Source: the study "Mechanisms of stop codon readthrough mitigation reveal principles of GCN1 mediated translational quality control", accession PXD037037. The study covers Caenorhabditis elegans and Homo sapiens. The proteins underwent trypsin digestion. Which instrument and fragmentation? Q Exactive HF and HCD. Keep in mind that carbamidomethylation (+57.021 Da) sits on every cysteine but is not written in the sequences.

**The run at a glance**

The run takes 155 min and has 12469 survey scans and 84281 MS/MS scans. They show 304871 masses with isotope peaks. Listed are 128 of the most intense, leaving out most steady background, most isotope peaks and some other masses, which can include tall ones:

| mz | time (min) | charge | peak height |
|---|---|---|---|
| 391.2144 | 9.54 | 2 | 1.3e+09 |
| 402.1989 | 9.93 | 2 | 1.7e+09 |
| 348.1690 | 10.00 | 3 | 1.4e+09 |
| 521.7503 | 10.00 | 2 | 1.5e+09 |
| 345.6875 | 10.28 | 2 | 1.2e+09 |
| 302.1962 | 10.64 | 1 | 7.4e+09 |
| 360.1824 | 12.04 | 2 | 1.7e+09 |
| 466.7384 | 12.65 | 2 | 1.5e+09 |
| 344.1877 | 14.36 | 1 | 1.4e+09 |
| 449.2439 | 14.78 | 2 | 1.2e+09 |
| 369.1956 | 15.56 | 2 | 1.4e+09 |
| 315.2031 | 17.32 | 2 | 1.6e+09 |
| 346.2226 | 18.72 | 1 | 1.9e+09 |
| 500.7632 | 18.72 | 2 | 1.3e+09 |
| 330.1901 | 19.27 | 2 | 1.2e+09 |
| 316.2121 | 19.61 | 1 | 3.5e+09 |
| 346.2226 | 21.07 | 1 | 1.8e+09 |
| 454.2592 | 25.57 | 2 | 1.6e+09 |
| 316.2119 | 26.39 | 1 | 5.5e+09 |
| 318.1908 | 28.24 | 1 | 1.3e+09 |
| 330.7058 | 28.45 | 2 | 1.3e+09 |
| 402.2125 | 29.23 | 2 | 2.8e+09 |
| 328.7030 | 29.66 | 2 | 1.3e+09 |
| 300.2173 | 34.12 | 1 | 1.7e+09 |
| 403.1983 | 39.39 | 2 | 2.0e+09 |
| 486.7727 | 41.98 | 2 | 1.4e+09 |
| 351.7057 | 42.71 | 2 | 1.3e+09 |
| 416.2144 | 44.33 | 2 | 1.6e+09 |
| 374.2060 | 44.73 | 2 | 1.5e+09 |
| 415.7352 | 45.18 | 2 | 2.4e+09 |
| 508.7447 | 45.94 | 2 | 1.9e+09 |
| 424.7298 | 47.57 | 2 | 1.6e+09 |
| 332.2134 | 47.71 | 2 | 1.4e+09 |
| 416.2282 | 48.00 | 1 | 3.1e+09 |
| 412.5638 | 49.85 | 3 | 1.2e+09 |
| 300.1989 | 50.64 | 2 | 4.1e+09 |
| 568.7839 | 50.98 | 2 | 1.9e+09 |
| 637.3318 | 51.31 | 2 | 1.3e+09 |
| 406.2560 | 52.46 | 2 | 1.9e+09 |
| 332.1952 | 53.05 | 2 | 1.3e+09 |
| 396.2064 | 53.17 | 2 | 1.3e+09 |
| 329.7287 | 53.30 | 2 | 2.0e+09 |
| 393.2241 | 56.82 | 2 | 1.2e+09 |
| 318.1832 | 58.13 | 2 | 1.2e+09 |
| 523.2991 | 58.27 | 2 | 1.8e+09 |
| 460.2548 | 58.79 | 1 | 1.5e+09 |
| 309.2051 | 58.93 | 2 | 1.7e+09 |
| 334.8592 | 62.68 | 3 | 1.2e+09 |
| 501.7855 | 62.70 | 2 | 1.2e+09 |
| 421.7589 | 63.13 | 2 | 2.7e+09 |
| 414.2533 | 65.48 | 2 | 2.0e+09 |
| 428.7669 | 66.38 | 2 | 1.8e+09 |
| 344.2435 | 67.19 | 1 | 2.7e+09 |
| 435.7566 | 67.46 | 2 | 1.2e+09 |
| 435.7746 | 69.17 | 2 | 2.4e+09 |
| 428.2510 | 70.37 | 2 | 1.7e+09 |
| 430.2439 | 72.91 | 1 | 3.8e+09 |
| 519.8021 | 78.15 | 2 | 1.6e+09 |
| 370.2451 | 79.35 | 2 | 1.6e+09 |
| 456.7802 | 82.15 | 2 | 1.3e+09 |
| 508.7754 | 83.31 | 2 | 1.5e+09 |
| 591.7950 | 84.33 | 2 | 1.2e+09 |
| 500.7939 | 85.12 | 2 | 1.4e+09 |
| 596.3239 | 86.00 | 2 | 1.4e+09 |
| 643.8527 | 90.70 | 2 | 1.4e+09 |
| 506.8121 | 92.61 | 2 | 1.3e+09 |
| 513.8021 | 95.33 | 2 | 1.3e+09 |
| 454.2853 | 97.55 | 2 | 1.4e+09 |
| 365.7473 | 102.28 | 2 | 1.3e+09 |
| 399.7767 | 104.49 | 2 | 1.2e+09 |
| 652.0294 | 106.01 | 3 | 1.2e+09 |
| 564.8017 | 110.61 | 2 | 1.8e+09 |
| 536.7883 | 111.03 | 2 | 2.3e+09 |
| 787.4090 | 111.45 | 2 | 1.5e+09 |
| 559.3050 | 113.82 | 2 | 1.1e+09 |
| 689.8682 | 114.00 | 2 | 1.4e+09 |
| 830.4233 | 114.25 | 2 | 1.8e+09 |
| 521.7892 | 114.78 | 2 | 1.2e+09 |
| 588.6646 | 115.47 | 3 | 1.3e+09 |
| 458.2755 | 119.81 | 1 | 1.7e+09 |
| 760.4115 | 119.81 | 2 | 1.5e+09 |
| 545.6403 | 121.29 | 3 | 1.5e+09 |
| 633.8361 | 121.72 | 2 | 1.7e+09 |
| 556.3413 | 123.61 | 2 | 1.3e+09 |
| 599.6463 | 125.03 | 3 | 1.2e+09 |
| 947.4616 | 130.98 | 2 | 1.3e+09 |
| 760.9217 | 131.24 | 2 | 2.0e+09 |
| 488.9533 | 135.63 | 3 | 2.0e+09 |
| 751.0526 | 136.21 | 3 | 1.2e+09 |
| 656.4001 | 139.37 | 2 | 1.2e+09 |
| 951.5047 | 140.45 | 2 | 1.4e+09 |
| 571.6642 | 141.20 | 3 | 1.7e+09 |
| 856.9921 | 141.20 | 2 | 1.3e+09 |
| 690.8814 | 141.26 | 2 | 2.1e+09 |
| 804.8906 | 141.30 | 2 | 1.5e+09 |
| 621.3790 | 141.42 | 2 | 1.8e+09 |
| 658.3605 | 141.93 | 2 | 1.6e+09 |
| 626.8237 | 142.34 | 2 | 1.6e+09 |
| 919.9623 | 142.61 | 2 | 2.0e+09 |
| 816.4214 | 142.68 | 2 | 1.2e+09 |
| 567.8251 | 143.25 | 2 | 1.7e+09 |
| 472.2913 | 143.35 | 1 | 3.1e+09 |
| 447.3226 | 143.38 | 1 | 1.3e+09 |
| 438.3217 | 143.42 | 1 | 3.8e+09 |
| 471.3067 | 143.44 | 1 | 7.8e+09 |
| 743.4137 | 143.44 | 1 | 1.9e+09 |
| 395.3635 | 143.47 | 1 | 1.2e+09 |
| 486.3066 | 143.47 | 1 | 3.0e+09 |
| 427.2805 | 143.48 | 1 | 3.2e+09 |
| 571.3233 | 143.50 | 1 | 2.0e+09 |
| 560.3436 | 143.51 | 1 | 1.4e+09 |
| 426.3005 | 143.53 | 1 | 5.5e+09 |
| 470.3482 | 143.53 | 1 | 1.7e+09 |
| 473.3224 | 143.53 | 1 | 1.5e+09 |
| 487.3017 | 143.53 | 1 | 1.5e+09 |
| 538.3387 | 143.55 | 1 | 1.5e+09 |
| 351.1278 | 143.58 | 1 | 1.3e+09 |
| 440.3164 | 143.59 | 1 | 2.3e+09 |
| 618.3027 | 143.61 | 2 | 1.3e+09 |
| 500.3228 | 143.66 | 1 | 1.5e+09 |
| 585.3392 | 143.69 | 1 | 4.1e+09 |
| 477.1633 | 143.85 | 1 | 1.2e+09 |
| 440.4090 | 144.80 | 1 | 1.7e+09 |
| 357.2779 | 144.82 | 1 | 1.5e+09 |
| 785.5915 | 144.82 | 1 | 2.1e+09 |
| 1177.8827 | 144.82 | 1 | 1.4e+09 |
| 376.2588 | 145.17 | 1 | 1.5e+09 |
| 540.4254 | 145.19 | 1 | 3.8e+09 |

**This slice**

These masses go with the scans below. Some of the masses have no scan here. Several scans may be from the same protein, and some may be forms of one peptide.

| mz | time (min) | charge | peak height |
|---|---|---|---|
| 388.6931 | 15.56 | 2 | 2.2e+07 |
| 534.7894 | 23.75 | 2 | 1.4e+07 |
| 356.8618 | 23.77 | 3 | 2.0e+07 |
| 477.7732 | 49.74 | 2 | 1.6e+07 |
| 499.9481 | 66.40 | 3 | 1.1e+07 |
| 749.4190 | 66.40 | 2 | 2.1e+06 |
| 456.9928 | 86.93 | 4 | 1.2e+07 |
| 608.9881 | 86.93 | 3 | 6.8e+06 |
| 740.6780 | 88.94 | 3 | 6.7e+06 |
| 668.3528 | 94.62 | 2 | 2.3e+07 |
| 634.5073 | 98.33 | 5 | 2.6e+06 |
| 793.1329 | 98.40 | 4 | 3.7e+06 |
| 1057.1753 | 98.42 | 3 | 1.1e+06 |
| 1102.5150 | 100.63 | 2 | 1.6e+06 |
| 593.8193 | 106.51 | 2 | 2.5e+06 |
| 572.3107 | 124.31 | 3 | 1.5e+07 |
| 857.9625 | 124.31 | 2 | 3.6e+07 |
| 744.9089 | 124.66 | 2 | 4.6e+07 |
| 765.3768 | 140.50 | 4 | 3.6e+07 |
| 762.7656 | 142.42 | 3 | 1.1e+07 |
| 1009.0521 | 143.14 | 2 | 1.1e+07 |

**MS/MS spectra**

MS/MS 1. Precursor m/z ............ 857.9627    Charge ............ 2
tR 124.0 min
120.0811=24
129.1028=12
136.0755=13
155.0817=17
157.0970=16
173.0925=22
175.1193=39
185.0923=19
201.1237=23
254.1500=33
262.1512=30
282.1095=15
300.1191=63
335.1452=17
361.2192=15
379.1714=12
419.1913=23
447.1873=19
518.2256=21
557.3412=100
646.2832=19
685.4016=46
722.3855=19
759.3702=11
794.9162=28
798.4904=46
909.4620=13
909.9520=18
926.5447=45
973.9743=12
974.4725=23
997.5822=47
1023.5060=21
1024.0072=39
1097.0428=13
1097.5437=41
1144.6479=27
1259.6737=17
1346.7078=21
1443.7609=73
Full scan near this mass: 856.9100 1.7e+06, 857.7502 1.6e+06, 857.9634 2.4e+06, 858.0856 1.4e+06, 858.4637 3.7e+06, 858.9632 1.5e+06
Assigned peaks:
* 120.0811 = imm F
* 155.0817 = b2-H2O
* 157.0970 = int. PS-CO
* 173.0925 = b2
* 175.1193 = y1
* 185.0923 = int. PS
* 201.1237 = int. TV
* 254.1500 = b3-H2O
* 262.1512 = y2
* 282.1095 = int. PSD-H2O
* 300.1191 = int. PSD
* 361.2192 = y3
* 447.1873 = int. PSDF
* 518.2256 = int. PSDFA
* 557.3412 = y5
* 646.2832 = int. PSDFAQ
* 685.4016 = y6
* 722.3855 = y13 2+
* 798.4904 = y7
* 926.5447 = y8
* 997.5822 = y9
* 1144.6479 = y10
* 1259.6737 = y11
* 1346.7078 = y12
* 1443.7609 = y13
Putative IDs:
#1 ATVPSDFAQLQPVVSR	0.99

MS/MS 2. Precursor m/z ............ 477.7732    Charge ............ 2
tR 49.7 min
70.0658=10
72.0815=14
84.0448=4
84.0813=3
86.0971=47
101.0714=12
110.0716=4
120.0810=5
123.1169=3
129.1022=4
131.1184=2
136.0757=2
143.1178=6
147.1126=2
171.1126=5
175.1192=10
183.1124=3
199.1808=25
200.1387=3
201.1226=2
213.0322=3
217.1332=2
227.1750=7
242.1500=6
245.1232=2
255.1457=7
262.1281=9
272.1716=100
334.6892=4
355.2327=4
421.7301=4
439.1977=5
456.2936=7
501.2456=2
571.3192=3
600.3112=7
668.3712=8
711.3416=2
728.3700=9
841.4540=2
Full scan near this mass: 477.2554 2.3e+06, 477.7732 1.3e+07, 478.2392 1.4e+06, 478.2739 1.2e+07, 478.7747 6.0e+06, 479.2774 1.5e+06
Assigned peaks:
* 70.0658 = imm P
* 72.0815 = imm V
* 84.0448 = imm Q-NH3
* 86.0971 = imm L/I
* 101.0714 = imm Q
* 175.1192 = y1
* 199.1808 = a2
* 227.1750 = b2
* 242.1500 = int. LQ
* 255.1457 = y2-NH3
* 272.1716 = y2
* 355.2327 = b3
* 501.2456 = y4
* 600.3112 = y5
* 711.3416 = y6-NH3
* 728.3700 = y6
* 841.4540 = y7
Putative IDs:
#1 ILQVNDPR	0.99

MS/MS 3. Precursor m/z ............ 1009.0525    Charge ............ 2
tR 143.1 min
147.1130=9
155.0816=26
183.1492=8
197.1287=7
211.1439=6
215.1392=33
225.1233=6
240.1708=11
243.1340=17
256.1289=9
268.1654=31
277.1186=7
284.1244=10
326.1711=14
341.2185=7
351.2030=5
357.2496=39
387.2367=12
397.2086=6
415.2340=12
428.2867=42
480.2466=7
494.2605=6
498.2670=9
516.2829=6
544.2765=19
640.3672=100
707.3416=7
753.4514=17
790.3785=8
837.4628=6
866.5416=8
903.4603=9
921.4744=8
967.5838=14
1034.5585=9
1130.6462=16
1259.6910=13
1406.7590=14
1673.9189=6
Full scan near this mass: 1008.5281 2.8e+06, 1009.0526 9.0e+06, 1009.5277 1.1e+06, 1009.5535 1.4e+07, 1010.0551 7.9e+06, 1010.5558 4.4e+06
Assigned peaks:
* 147.1130 = y1
* 155.0816 = int. PG
* 183.1492 = int. IP-CO
* 211.1439 = int. IP
* 215.1392 = a2
* 225.1233 = b2-H2O
* 243.1340 = b2
* 256.1289 = int. TPG
* 268.1654 = int. PGL
* 277.1186 = int. FE
* 284.1244 = int. PDA
* 326.1711 = b3-H2O
* 357.2496 = y3
* 397.2086 = int. IPDA
* 415.2340 = int. PGLF
* 428.2867 = y4
* 480.2466 = b5-H2O
* 494.2605 = int. PDAPI
* 544.2765 = int. PGLFE
* 640.3672 = y6
* 707.3416 = int. PGLFEY
* 753.4514 = y7
* 837.4628 = y15 2+
* 866.5416 = y8
* 967.5838 = y9
* 1130.6462 = y10
* 1259.6910 = y11
* 1406.7590 = y12
* 1673.9189 = y15
Putative IDs:
#1 EITPGLFEYTLIPDAPIK	0.99

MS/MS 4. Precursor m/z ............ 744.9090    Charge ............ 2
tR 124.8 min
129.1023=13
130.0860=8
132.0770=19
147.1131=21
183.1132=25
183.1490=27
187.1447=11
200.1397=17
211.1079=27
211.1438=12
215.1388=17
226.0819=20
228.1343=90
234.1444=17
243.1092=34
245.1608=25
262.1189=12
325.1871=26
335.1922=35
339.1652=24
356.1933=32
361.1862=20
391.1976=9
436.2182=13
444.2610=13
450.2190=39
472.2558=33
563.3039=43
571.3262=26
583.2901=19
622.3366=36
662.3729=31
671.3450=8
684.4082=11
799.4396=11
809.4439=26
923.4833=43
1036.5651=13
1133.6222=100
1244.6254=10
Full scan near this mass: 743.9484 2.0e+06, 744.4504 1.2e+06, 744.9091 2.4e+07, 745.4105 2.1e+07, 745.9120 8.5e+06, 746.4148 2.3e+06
Assigned peaks:
* 129.1023 = y1-H2O
* 130.0860 = y1-NH3
* 147.1131 = y1
* 183.1490 = int. PI-CO
* 200.1397 = a2
* 211.1079 = b2-NH3
* 211.1438 = int. PI
* 228.1343 = b2
* 234.1444 = y2
* 243.1092 = int. NQ
* 262.1189 = int. NF
* 325.1871 = int. PIN
* 335.1922 = y3
* 339.1652 = b3-NH3
* 356.1933 = b3
* 361.1862 = int. NFV
* 436.2182 = b4-NH3
* 450.2190 = y4
* 472.2558 = int. PINF
* 563.3039 = y5
* 571.3262 = int. PINFV
* 622.3366 = y11-H2O 2+
* 662.3729 = y6
* 684.4082 = int. PINFVI
* 809.4439 = y7
* 923.4833 = y8
* 1036.5651 = y9
* 1133.6222 = y10
Putative IDs:
#1 LNQPINFVIDTSK	0.99

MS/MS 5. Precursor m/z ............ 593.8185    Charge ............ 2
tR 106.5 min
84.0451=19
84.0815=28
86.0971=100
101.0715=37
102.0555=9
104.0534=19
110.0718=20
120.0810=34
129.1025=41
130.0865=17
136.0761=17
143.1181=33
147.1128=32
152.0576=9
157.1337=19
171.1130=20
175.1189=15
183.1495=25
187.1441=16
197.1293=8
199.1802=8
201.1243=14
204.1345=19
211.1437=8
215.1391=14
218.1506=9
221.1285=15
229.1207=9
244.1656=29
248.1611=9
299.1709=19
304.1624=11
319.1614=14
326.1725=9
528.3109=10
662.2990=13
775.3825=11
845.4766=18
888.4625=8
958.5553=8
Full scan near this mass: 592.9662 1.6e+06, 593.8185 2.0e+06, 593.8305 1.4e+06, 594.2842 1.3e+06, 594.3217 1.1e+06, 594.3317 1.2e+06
Assigned peaks:
* 84.0451 = imm E-H2O
* 84.0815 = imm K-NH3
* 86.0971 = imm L/I
* 101.0715 = imm Q
* 102.0555 = imm E
* 129.1025 = y1-H2O
* 130.0865 = y1-NH3
* 143.1181 = a2
* 147.1128 = y1
* 171.1130 = b2
* 204.1345 = y2
* 299.1709 = b3
* 319.1614 = y3
* 662.2990 = y6
* 775.3825 = y7
* 888.4625 = y8
Putative IDs:
#1 GLQLIDEVN(+0.98)GK	0.99

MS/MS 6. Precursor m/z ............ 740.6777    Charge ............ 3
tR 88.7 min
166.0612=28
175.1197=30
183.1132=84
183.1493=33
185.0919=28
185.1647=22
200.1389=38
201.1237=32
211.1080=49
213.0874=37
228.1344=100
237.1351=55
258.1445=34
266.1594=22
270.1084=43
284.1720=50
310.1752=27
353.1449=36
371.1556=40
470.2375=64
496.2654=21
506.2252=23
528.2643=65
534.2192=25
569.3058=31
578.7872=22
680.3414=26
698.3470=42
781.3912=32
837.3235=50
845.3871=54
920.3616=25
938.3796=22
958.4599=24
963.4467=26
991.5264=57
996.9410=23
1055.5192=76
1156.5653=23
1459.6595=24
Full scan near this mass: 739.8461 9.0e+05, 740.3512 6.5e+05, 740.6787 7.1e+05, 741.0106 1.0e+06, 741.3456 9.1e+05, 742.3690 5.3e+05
Assigned peaks:
* 185.0919 = int. PD-CO
* 200.1389 = a2
* 211.1080 = b2-NH3
* 213.0874 = int. PD
* 228.1344 = b2
* 266.1594 = y2-H2O
* 270.1084 = int. PDG
* 284.1720 = y2
* 371.1556 = int. PDGT
* 470.2375 = y4
* 496.2654 = y9-CH4SO 2+
* 528.2643 = y9 2+
* 534.2192 = int. PDGTY
* 569.3058 = y5
* 578.7872 = y10 2+
* 680.3414 = y6-H2O
* 698.3470 = y6
* 845.3871 = y7
* 958.4599 = y8
* 991.5264 = y9-CH4SO
* 996.9410 = y18 2+
* 1055.5192 = y9
* 1156.5653 = y10
* 1459.6595 = y13
Putative IDs:
#1 INPDGTYSTDTPLM(+15.99)EVGEHK	0.99

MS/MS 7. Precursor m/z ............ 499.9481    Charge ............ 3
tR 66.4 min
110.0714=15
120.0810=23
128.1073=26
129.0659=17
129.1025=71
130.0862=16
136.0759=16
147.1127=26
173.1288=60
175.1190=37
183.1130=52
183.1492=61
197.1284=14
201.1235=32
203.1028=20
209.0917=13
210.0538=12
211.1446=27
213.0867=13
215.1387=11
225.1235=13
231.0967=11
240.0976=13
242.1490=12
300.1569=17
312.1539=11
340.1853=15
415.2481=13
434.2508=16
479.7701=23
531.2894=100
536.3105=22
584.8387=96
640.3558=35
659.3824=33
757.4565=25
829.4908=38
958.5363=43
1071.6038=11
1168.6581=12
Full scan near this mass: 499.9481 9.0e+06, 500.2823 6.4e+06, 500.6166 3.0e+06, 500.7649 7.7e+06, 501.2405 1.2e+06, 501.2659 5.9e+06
Assigned peaks:
* 173.1288 = a2
* 175.1190 = y1
* 183.1130 = b2-H2O
* 183.1492 = int. PI-CO
* 201.1235 = b2
* 203.1028 = int. TE-CO
* 211.1446 = int. PI
* 213.0867 = int. TE-H2O
* 231.0967 = int. TE
* 300.1569 = int. IEG
* 312.1539 = b3-H2O
* 340.1853 = int. EPI
* 415.2481 = y8 2+
* 479.7701 = y9 2+
* 531.2894 = y5
* 536.3105 = y10 2+
* 584.8387 = y11 2+
* 640.3558 = y12-H2O 2+
* 659.3824 = y6
* 829.4908 = y8
* 958.5363 = y9
* 1168.6581 = y11
Putative IDs:
#1 VTEPIEGLKPSATR	0.99

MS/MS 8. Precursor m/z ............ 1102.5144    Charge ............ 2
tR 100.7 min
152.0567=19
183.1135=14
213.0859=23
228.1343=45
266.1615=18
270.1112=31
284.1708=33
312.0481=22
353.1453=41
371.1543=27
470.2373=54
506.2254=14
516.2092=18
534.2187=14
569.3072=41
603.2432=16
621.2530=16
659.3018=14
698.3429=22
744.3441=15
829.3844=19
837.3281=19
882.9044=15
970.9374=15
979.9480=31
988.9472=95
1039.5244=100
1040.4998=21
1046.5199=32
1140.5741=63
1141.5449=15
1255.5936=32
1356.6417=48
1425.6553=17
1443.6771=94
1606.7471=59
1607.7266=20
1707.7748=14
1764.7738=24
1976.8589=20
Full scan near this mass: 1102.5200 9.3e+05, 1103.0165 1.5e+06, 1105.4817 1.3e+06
Compared with scan 6, the neutral mass is about 16.00 Da lighter. The peaks in common include that scan's b2, y2, y4, y5 and y6. Shifted by that mass, divided by the ion's charge: scan 6's y7 to 829.3844, y9 to 1039.5244, y10 to 1140.5741, y13 to 1443.6771, y18 2+ to 988.9472.
Assigned peaks:
* 213.0859 = int. PD
* 228.1343 = b2
* 266.1615 = y2-H2O
* 284.1708 = y2
* 371.1543 = int. PDGT
* 470.2373 = y4
* 534.2187 = int. PDGTY
* 569.3072 = y5
* 621.2530 = int. PDGTYS
* 698.3429 = y6
* 829.3844 = y7
* 882.9044 = y16 2+
* 979.9480 = y18-H2O 2+
* 988.9472 = y18 2+
* 1039.5244 = y9
* 1140.5741 = y10
* 1255.5936 = y11
* 1356.6417 = y12
* 1425.6553 = y13-H2O
* 1443.6771 = y13
* 1606.7471 = y14
* 1707.7748 = y15
* 1976.8589 = y18
Putative IDs:
#1 INPDGTYSTDTPLMEVGEHK	0.99

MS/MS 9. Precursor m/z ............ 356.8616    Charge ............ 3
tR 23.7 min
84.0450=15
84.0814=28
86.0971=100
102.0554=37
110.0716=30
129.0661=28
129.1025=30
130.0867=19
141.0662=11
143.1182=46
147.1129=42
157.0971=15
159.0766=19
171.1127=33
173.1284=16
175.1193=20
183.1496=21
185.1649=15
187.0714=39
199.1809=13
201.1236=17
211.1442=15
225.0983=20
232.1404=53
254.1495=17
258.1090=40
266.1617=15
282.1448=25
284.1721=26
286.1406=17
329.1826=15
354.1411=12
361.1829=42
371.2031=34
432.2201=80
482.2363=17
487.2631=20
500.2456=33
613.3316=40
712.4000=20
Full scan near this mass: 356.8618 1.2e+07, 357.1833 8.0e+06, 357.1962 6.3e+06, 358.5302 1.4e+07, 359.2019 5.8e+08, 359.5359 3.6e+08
Assigned peaks:
* 84.0450 = imm E-H2O
* 84.0814 = imm K-NH3
* 86.0971 = imm L/I
* 102.0554 = imm E
* 110.0716 = imm H
* 129.1025 = y1-H2O
* 130.0867 = y1-NH3
* 143.1182 = a2
* 147.1129 = y1
* 171.1127 = b2
* 258.1090 = int. AGE
* 266.1617 = y2-H2O
* 284.1721 = y2
* 286.1406 = int. GEV
* 354.1411 = int. ESH
* 371.2031 = y3
* 482.2363 = y4-H2O
* 500.2456 = y4
* 613.3316 = y5
* 712.4000 = y6
Putative IDs:
#1 VAGEVIESHK	0.99

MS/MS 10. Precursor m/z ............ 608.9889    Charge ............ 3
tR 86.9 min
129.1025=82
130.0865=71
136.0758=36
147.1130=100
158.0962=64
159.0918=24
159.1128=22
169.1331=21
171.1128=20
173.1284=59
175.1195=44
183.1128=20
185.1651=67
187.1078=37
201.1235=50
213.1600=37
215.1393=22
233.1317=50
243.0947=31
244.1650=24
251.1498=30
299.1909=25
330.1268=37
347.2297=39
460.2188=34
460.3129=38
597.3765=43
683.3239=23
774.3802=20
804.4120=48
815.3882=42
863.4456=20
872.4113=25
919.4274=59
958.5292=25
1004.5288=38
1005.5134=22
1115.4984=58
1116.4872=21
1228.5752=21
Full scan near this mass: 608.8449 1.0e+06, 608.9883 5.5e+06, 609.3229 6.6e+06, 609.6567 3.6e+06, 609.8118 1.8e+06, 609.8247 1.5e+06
Assigned peaks:
* 129.1025 = y1-H2O
* 130.0865 = y1-NH3
* 147.1130 = y1
* 159.1128 = a2
* 187.1078 = b2
* 299.1909 = y5 2+
* 347.2297 = y3
* 460.3129 = y4
* 597.3765 = y5
* 683.3239 = b12 2+
* 774.3802 = b14-H2O 2+
* 815.3882 = b7
* 863.4456 = y15 2+
* 872.4113 = b8
* 1115.4984 = b10
* 1228.5752 = b11
Putative IDs:
#1 VSIRDEDGQDIHLSLK	0.99

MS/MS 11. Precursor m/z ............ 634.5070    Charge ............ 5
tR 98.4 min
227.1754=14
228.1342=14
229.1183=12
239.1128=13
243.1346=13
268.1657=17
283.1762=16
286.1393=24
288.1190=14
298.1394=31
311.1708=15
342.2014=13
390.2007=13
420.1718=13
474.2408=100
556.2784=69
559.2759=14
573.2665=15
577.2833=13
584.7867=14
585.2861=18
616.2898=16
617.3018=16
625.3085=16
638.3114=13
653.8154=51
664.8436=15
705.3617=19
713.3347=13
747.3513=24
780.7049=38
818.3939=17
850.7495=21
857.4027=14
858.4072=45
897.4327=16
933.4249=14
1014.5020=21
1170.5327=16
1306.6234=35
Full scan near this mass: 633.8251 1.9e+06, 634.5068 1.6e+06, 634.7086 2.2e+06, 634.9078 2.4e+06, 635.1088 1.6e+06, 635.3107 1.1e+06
Assigned peaks:
* 298.1394 = b3-H2O
* 474.2408 = y8 2+
* 577.2833 = y5
* 653.8154 = y11 2+
* 713.3347 = y19 3+
* 780.7049 = y21 3+
* 818.3939 = y22 3+
* 850.7495 = y23 3+
* 933.4249 = y16 2+
* 1170.5327 = y21 2+
* 1306.6234 = y11
Putative IDs:
#1 DSLTTTPITTNASHEGHVPFDVRDCGNVK	0.90

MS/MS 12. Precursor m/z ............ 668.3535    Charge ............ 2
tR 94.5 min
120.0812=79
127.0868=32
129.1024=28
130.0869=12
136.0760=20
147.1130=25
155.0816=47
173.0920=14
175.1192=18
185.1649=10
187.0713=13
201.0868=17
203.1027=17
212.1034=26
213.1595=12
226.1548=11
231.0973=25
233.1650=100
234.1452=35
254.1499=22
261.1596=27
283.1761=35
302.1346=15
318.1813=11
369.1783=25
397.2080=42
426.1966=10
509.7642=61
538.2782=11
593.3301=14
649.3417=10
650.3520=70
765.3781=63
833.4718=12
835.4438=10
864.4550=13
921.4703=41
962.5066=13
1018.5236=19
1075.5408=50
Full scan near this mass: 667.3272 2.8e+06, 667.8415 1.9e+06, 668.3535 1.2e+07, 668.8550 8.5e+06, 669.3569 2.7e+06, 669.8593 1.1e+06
Assigned peaks:
* 120.0812 = imm F
* 127.0868 = int. GP-CO
* 129.1024 = y1-H2O
* 130.0869 = y1-NH3
* 136.0760 = imm Y
* 147.1130 = y1
* 155.0816 = int. GP
* 212.1034 = int. GPG
* 233.1650 = a2
* 234.1452 = y2
* 254.1499 = int. PGV
* 261.1596 = b2
* 318.1813 = b3
* 369.1783 = int. PGVD
* 397.2080 = y3
* 426.1966 = int. PGVDG
* 509.7642 = y10 2+
* 538.2782 = y11 2+
* 593.3301 = y5
* 650.3520 = y6
* 765.3781 = y7
* 864.4550 = y8
* 921.4703 = y9
* 1018.5236 = y10
* 1075.5408 = y11
Putative IDs:
#1 IFGPGVDGPVYSK	0.99

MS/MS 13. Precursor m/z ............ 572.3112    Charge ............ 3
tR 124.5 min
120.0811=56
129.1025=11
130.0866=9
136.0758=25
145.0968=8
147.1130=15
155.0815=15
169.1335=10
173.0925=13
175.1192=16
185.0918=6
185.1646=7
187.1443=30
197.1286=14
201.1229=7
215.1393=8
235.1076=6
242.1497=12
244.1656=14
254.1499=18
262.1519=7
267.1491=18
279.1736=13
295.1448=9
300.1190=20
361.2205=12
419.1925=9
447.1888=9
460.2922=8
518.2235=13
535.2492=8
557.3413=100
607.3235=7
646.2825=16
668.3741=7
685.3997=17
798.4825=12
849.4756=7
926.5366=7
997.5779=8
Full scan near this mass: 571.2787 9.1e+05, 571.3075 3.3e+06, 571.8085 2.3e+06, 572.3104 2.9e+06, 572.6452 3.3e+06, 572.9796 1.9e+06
The same neutral mass as scan 1, in a different charge state and at about the same time. Recurring here: scan 1's y1, y2, y3, y5, y6, y7, y8 and y9.
Assigned peaks:
* 120.0811 = imm F
* 145.0968 = a2
* 155.0815 = b2-H2O
* 169.1335 = int. VP-CO
* 173.0925 = b2
* 175.1192 = y1
* 185.0918 = int. PS
* 197.1286 = int. VP
* 201.1229 = int. TV
* 242.1497 = int. QL
* 244.1656 = a3
* 254.1499 = b3-H2O
* 262.1519 = y2
* 279.1736 = y5 2+
* 300.1190 = int. PSD
* 361.2205 = y3
* 447.1888 = int. PSDF
* 460.2922 = y4
* 518.2235 = int. PSDFA
* 557.3413 = y5
* 646.2825 = int. PSDFAQ
* 668.3741 = y6-NH3
* 685.3997 = y6
* 798.4825 = y7
* 926.5366 = y8
* 997.5779 = y9
Putative IDs:
#1 ATVPSDFAQLQPVVSR	0.99

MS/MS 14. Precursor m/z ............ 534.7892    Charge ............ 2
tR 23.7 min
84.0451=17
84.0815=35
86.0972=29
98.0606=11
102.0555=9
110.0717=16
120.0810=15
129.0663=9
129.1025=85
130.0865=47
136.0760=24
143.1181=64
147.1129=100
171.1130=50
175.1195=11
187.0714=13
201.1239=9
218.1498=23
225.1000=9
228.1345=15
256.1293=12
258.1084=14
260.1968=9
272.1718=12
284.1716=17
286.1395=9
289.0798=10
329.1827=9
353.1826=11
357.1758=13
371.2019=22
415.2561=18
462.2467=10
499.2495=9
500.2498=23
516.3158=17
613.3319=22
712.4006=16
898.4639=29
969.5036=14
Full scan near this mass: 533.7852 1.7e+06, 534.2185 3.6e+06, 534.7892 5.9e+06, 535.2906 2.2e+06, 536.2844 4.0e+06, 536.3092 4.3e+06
Same neutral mass as scan 9, in a different charge state and at about the same time. Shared peaks include that scan's b2, y1, y2, y3, y4, y5 and y6.
Assigned peaks:
* 84.0451 = imm E-H2O
* 84.0815 = imm K-NH3
* 86.0972 = imm L/I
* 102.0555 = imm E
* 110.0717 = imm H
* 129.0663 = int. AG
* 129.1025 = y1-H2O
* 130.0865 = y1-NH3
* 143.1181 = a2
* 147.1129 = y1
* 171.1130 = b2
* 187.0714 = int. GE
* 225.1000 = int. SH
* 228.1345 = b3
* 258.1084 = int. AGE
* 284.1716 = y2
* 286.1395 = int. GEV
* 329.1827 = a4
* 357.1758 = b4
* 371.2019 = y3
* 500.2498 = y4
* 613.3319 = y5
* 712.4006 = y6
* 898.4639 = y8
* 969.5036 = y9
Putative IDs:
#1 VAGEVIESHK	0.99

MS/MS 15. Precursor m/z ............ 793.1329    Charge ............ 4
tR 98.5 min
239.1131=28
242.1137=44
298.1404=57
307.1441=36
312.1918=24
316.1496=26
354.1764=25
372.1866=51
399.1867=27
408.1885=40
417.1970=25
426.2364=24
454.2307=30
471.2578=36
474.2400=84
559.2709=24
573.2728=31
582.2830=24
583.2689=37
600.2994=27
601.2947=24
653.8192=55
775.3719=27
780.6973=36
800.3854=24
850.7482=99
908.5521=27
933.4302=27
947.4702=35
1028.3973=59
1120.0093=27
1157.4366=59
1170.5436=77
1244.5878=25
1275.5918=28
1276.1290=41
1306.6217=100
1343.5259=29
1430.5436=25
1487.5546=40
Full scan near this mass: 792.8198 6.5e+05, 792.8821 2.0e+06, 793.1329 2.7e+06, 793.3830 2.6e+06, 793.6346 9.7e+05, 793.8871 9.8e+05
Assigned peaks:
* 298.1404 = b3-H2O
* 312.1918 = int. TPI
* 316.1496 = b3
* 399.1867 = b4-H2O
* 417.1970 = b4
* 474.2400 = y8 2+
* 653.8192 = y11 2+
* 780.6973 = y21 3+
* 800.3854 = y14 2+
* 850.7482 = y23 3+
* 933.4302 = y16 2+
* 947.4702 = y8
* 1120.0093 = y20 2+
* 1170.5436 = y21 2+
* 1275.5918 = y23 2+
* 1306.6217 = y11
Putative IDs:
#1 DSLTTTPITTNASHEGHVPFDVRDCGNVK as its M+1 isotope	0.90

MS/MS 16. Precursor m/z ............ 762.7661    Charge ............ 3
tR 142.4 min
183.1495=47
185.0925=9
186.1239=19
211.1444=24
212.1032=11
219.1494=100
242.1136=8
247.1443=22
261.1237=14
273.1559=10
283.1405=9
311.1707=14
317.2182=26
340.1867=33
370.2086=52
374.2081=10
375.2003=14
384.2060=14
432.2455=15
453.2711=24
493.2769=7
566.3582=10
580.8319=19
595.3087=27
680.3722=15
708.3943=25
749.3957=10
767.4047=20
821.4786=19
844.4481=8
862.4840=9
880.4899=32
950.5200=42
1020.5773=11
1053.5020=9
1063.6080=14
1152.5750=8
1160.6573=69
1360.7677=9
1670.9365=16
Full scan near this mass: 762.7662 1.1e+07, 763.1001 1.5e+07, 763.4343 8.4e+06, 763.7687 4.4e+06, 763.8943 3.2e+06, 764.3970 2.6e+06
Assigned peaks:
* 183.1495 = int. IP-CO
* 185.0925 = int. PS
* 186.1239 = int. GK
* 211.1444 = int. IP
* 212.1032 = int. PN
* 219.1494 = a2
* 242.1136 = int. PSG
* 247.1443 = b2
* 273.1559 = int. SGK
* 311.1707 = int. PNV
* 317.2182 = y3
* 340.1867 = int. PIE
* 370.2086 = int. PSGK
* 432.2455 = y4
* 453.2711 = int. IPIE
* 566.3582 = int. PIEII
* 580.8319 = y10 2+
* 595.3087 = y5
* 708.3943 = y6
* 821.4786 = y7
* 950.5200 = y8
* 1020.5773 = y19 2+
* 1063.6080 = y9
* 1160.6573 = y10
* 1360.7677 = y12
* 1670.9365 = y15
Putative IDs:
#1 FVPSGKPNVSIPIEIIYDGLK	0.99

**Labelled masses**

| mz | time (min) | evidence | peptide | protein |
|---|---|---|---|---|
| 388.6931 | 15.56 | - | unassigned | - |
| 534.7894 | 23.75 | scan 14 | VAGEVIESHK | fln-1 |
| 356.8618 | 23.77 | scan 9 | VAGEVIESHK | fln-1 |
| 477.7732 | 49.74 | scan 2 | ILQVNDPR | fln-1 |
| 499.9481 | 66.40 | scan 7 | VTEPIEGLKPSATR | fln-1 |
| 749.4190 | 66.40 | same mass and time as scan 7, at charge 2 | VTEPIEGLKPSATR | fln-1 |
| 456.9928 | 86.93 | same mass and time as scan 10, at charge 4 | VSIRDEDGQDIHLSLK | fln-1 |
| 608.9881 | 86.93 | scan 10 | VSIRDEDGQDIHLSLK | fln-1 |
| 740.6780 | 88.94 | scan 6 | INPDGTYSTDTPLM(+15.99)EVGEHK | fln-1 |
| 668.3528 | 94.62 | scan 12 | IFGPGVDGPVYSK | fln-1 |
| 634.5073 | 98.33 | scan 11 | DSLTTTPITTNASHEGHVPFDVRDCGNVK | fln-1 |
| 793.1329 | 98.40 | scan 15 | DSLTTTPITTNASHEGHVPFDVRDCGNVK as its M+1 isotope | fln-1 |
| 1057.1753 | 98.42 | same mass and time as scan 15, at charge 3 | DSLTTTPITTNASHEGHVPFDVRDCGNVK as its M+1 isotope | fln-1 |
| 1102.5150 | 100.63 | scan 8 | INPDGTYSTDTPLMEVGEHK | fln-1 |
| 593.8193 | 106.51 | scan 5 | GLQLIDEVN(+0.98)GK | fln-1 |
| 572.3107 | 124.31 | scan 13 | ATVPSDFAQLQPVVSR | fln-1 |
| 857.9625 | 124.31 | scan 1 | ATVPSDFAQLQPVVSR | fln-1 |
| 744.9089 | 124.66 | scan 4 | LNQPINFVIDTSK | fln-1 |
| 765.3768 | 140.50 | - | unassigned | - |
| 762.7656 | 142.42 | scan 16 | FVPSGKPNVSIPIEIIYDGLK | fln-1 |
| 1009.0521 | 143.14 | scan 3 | EITPGLFEYTLIPDAPIK | fln-1 |

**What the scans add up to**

- Scans 1, 2, 3, 4, 5, 6, 7, 8, 9, 10, 11, 12, 13, 14, 15 and 16: 12 peptides of Calponin-homology (CH) domain-containing protein (fln-1, U4PBJ9). These scans cover residues 272-279, 294-309, 531-540, 634-647, 696-713, 745-757, 868-878, 886-905, 1040-1052, 1060-1075, 1087-1107 and 1133-1161 of its 2259 residues.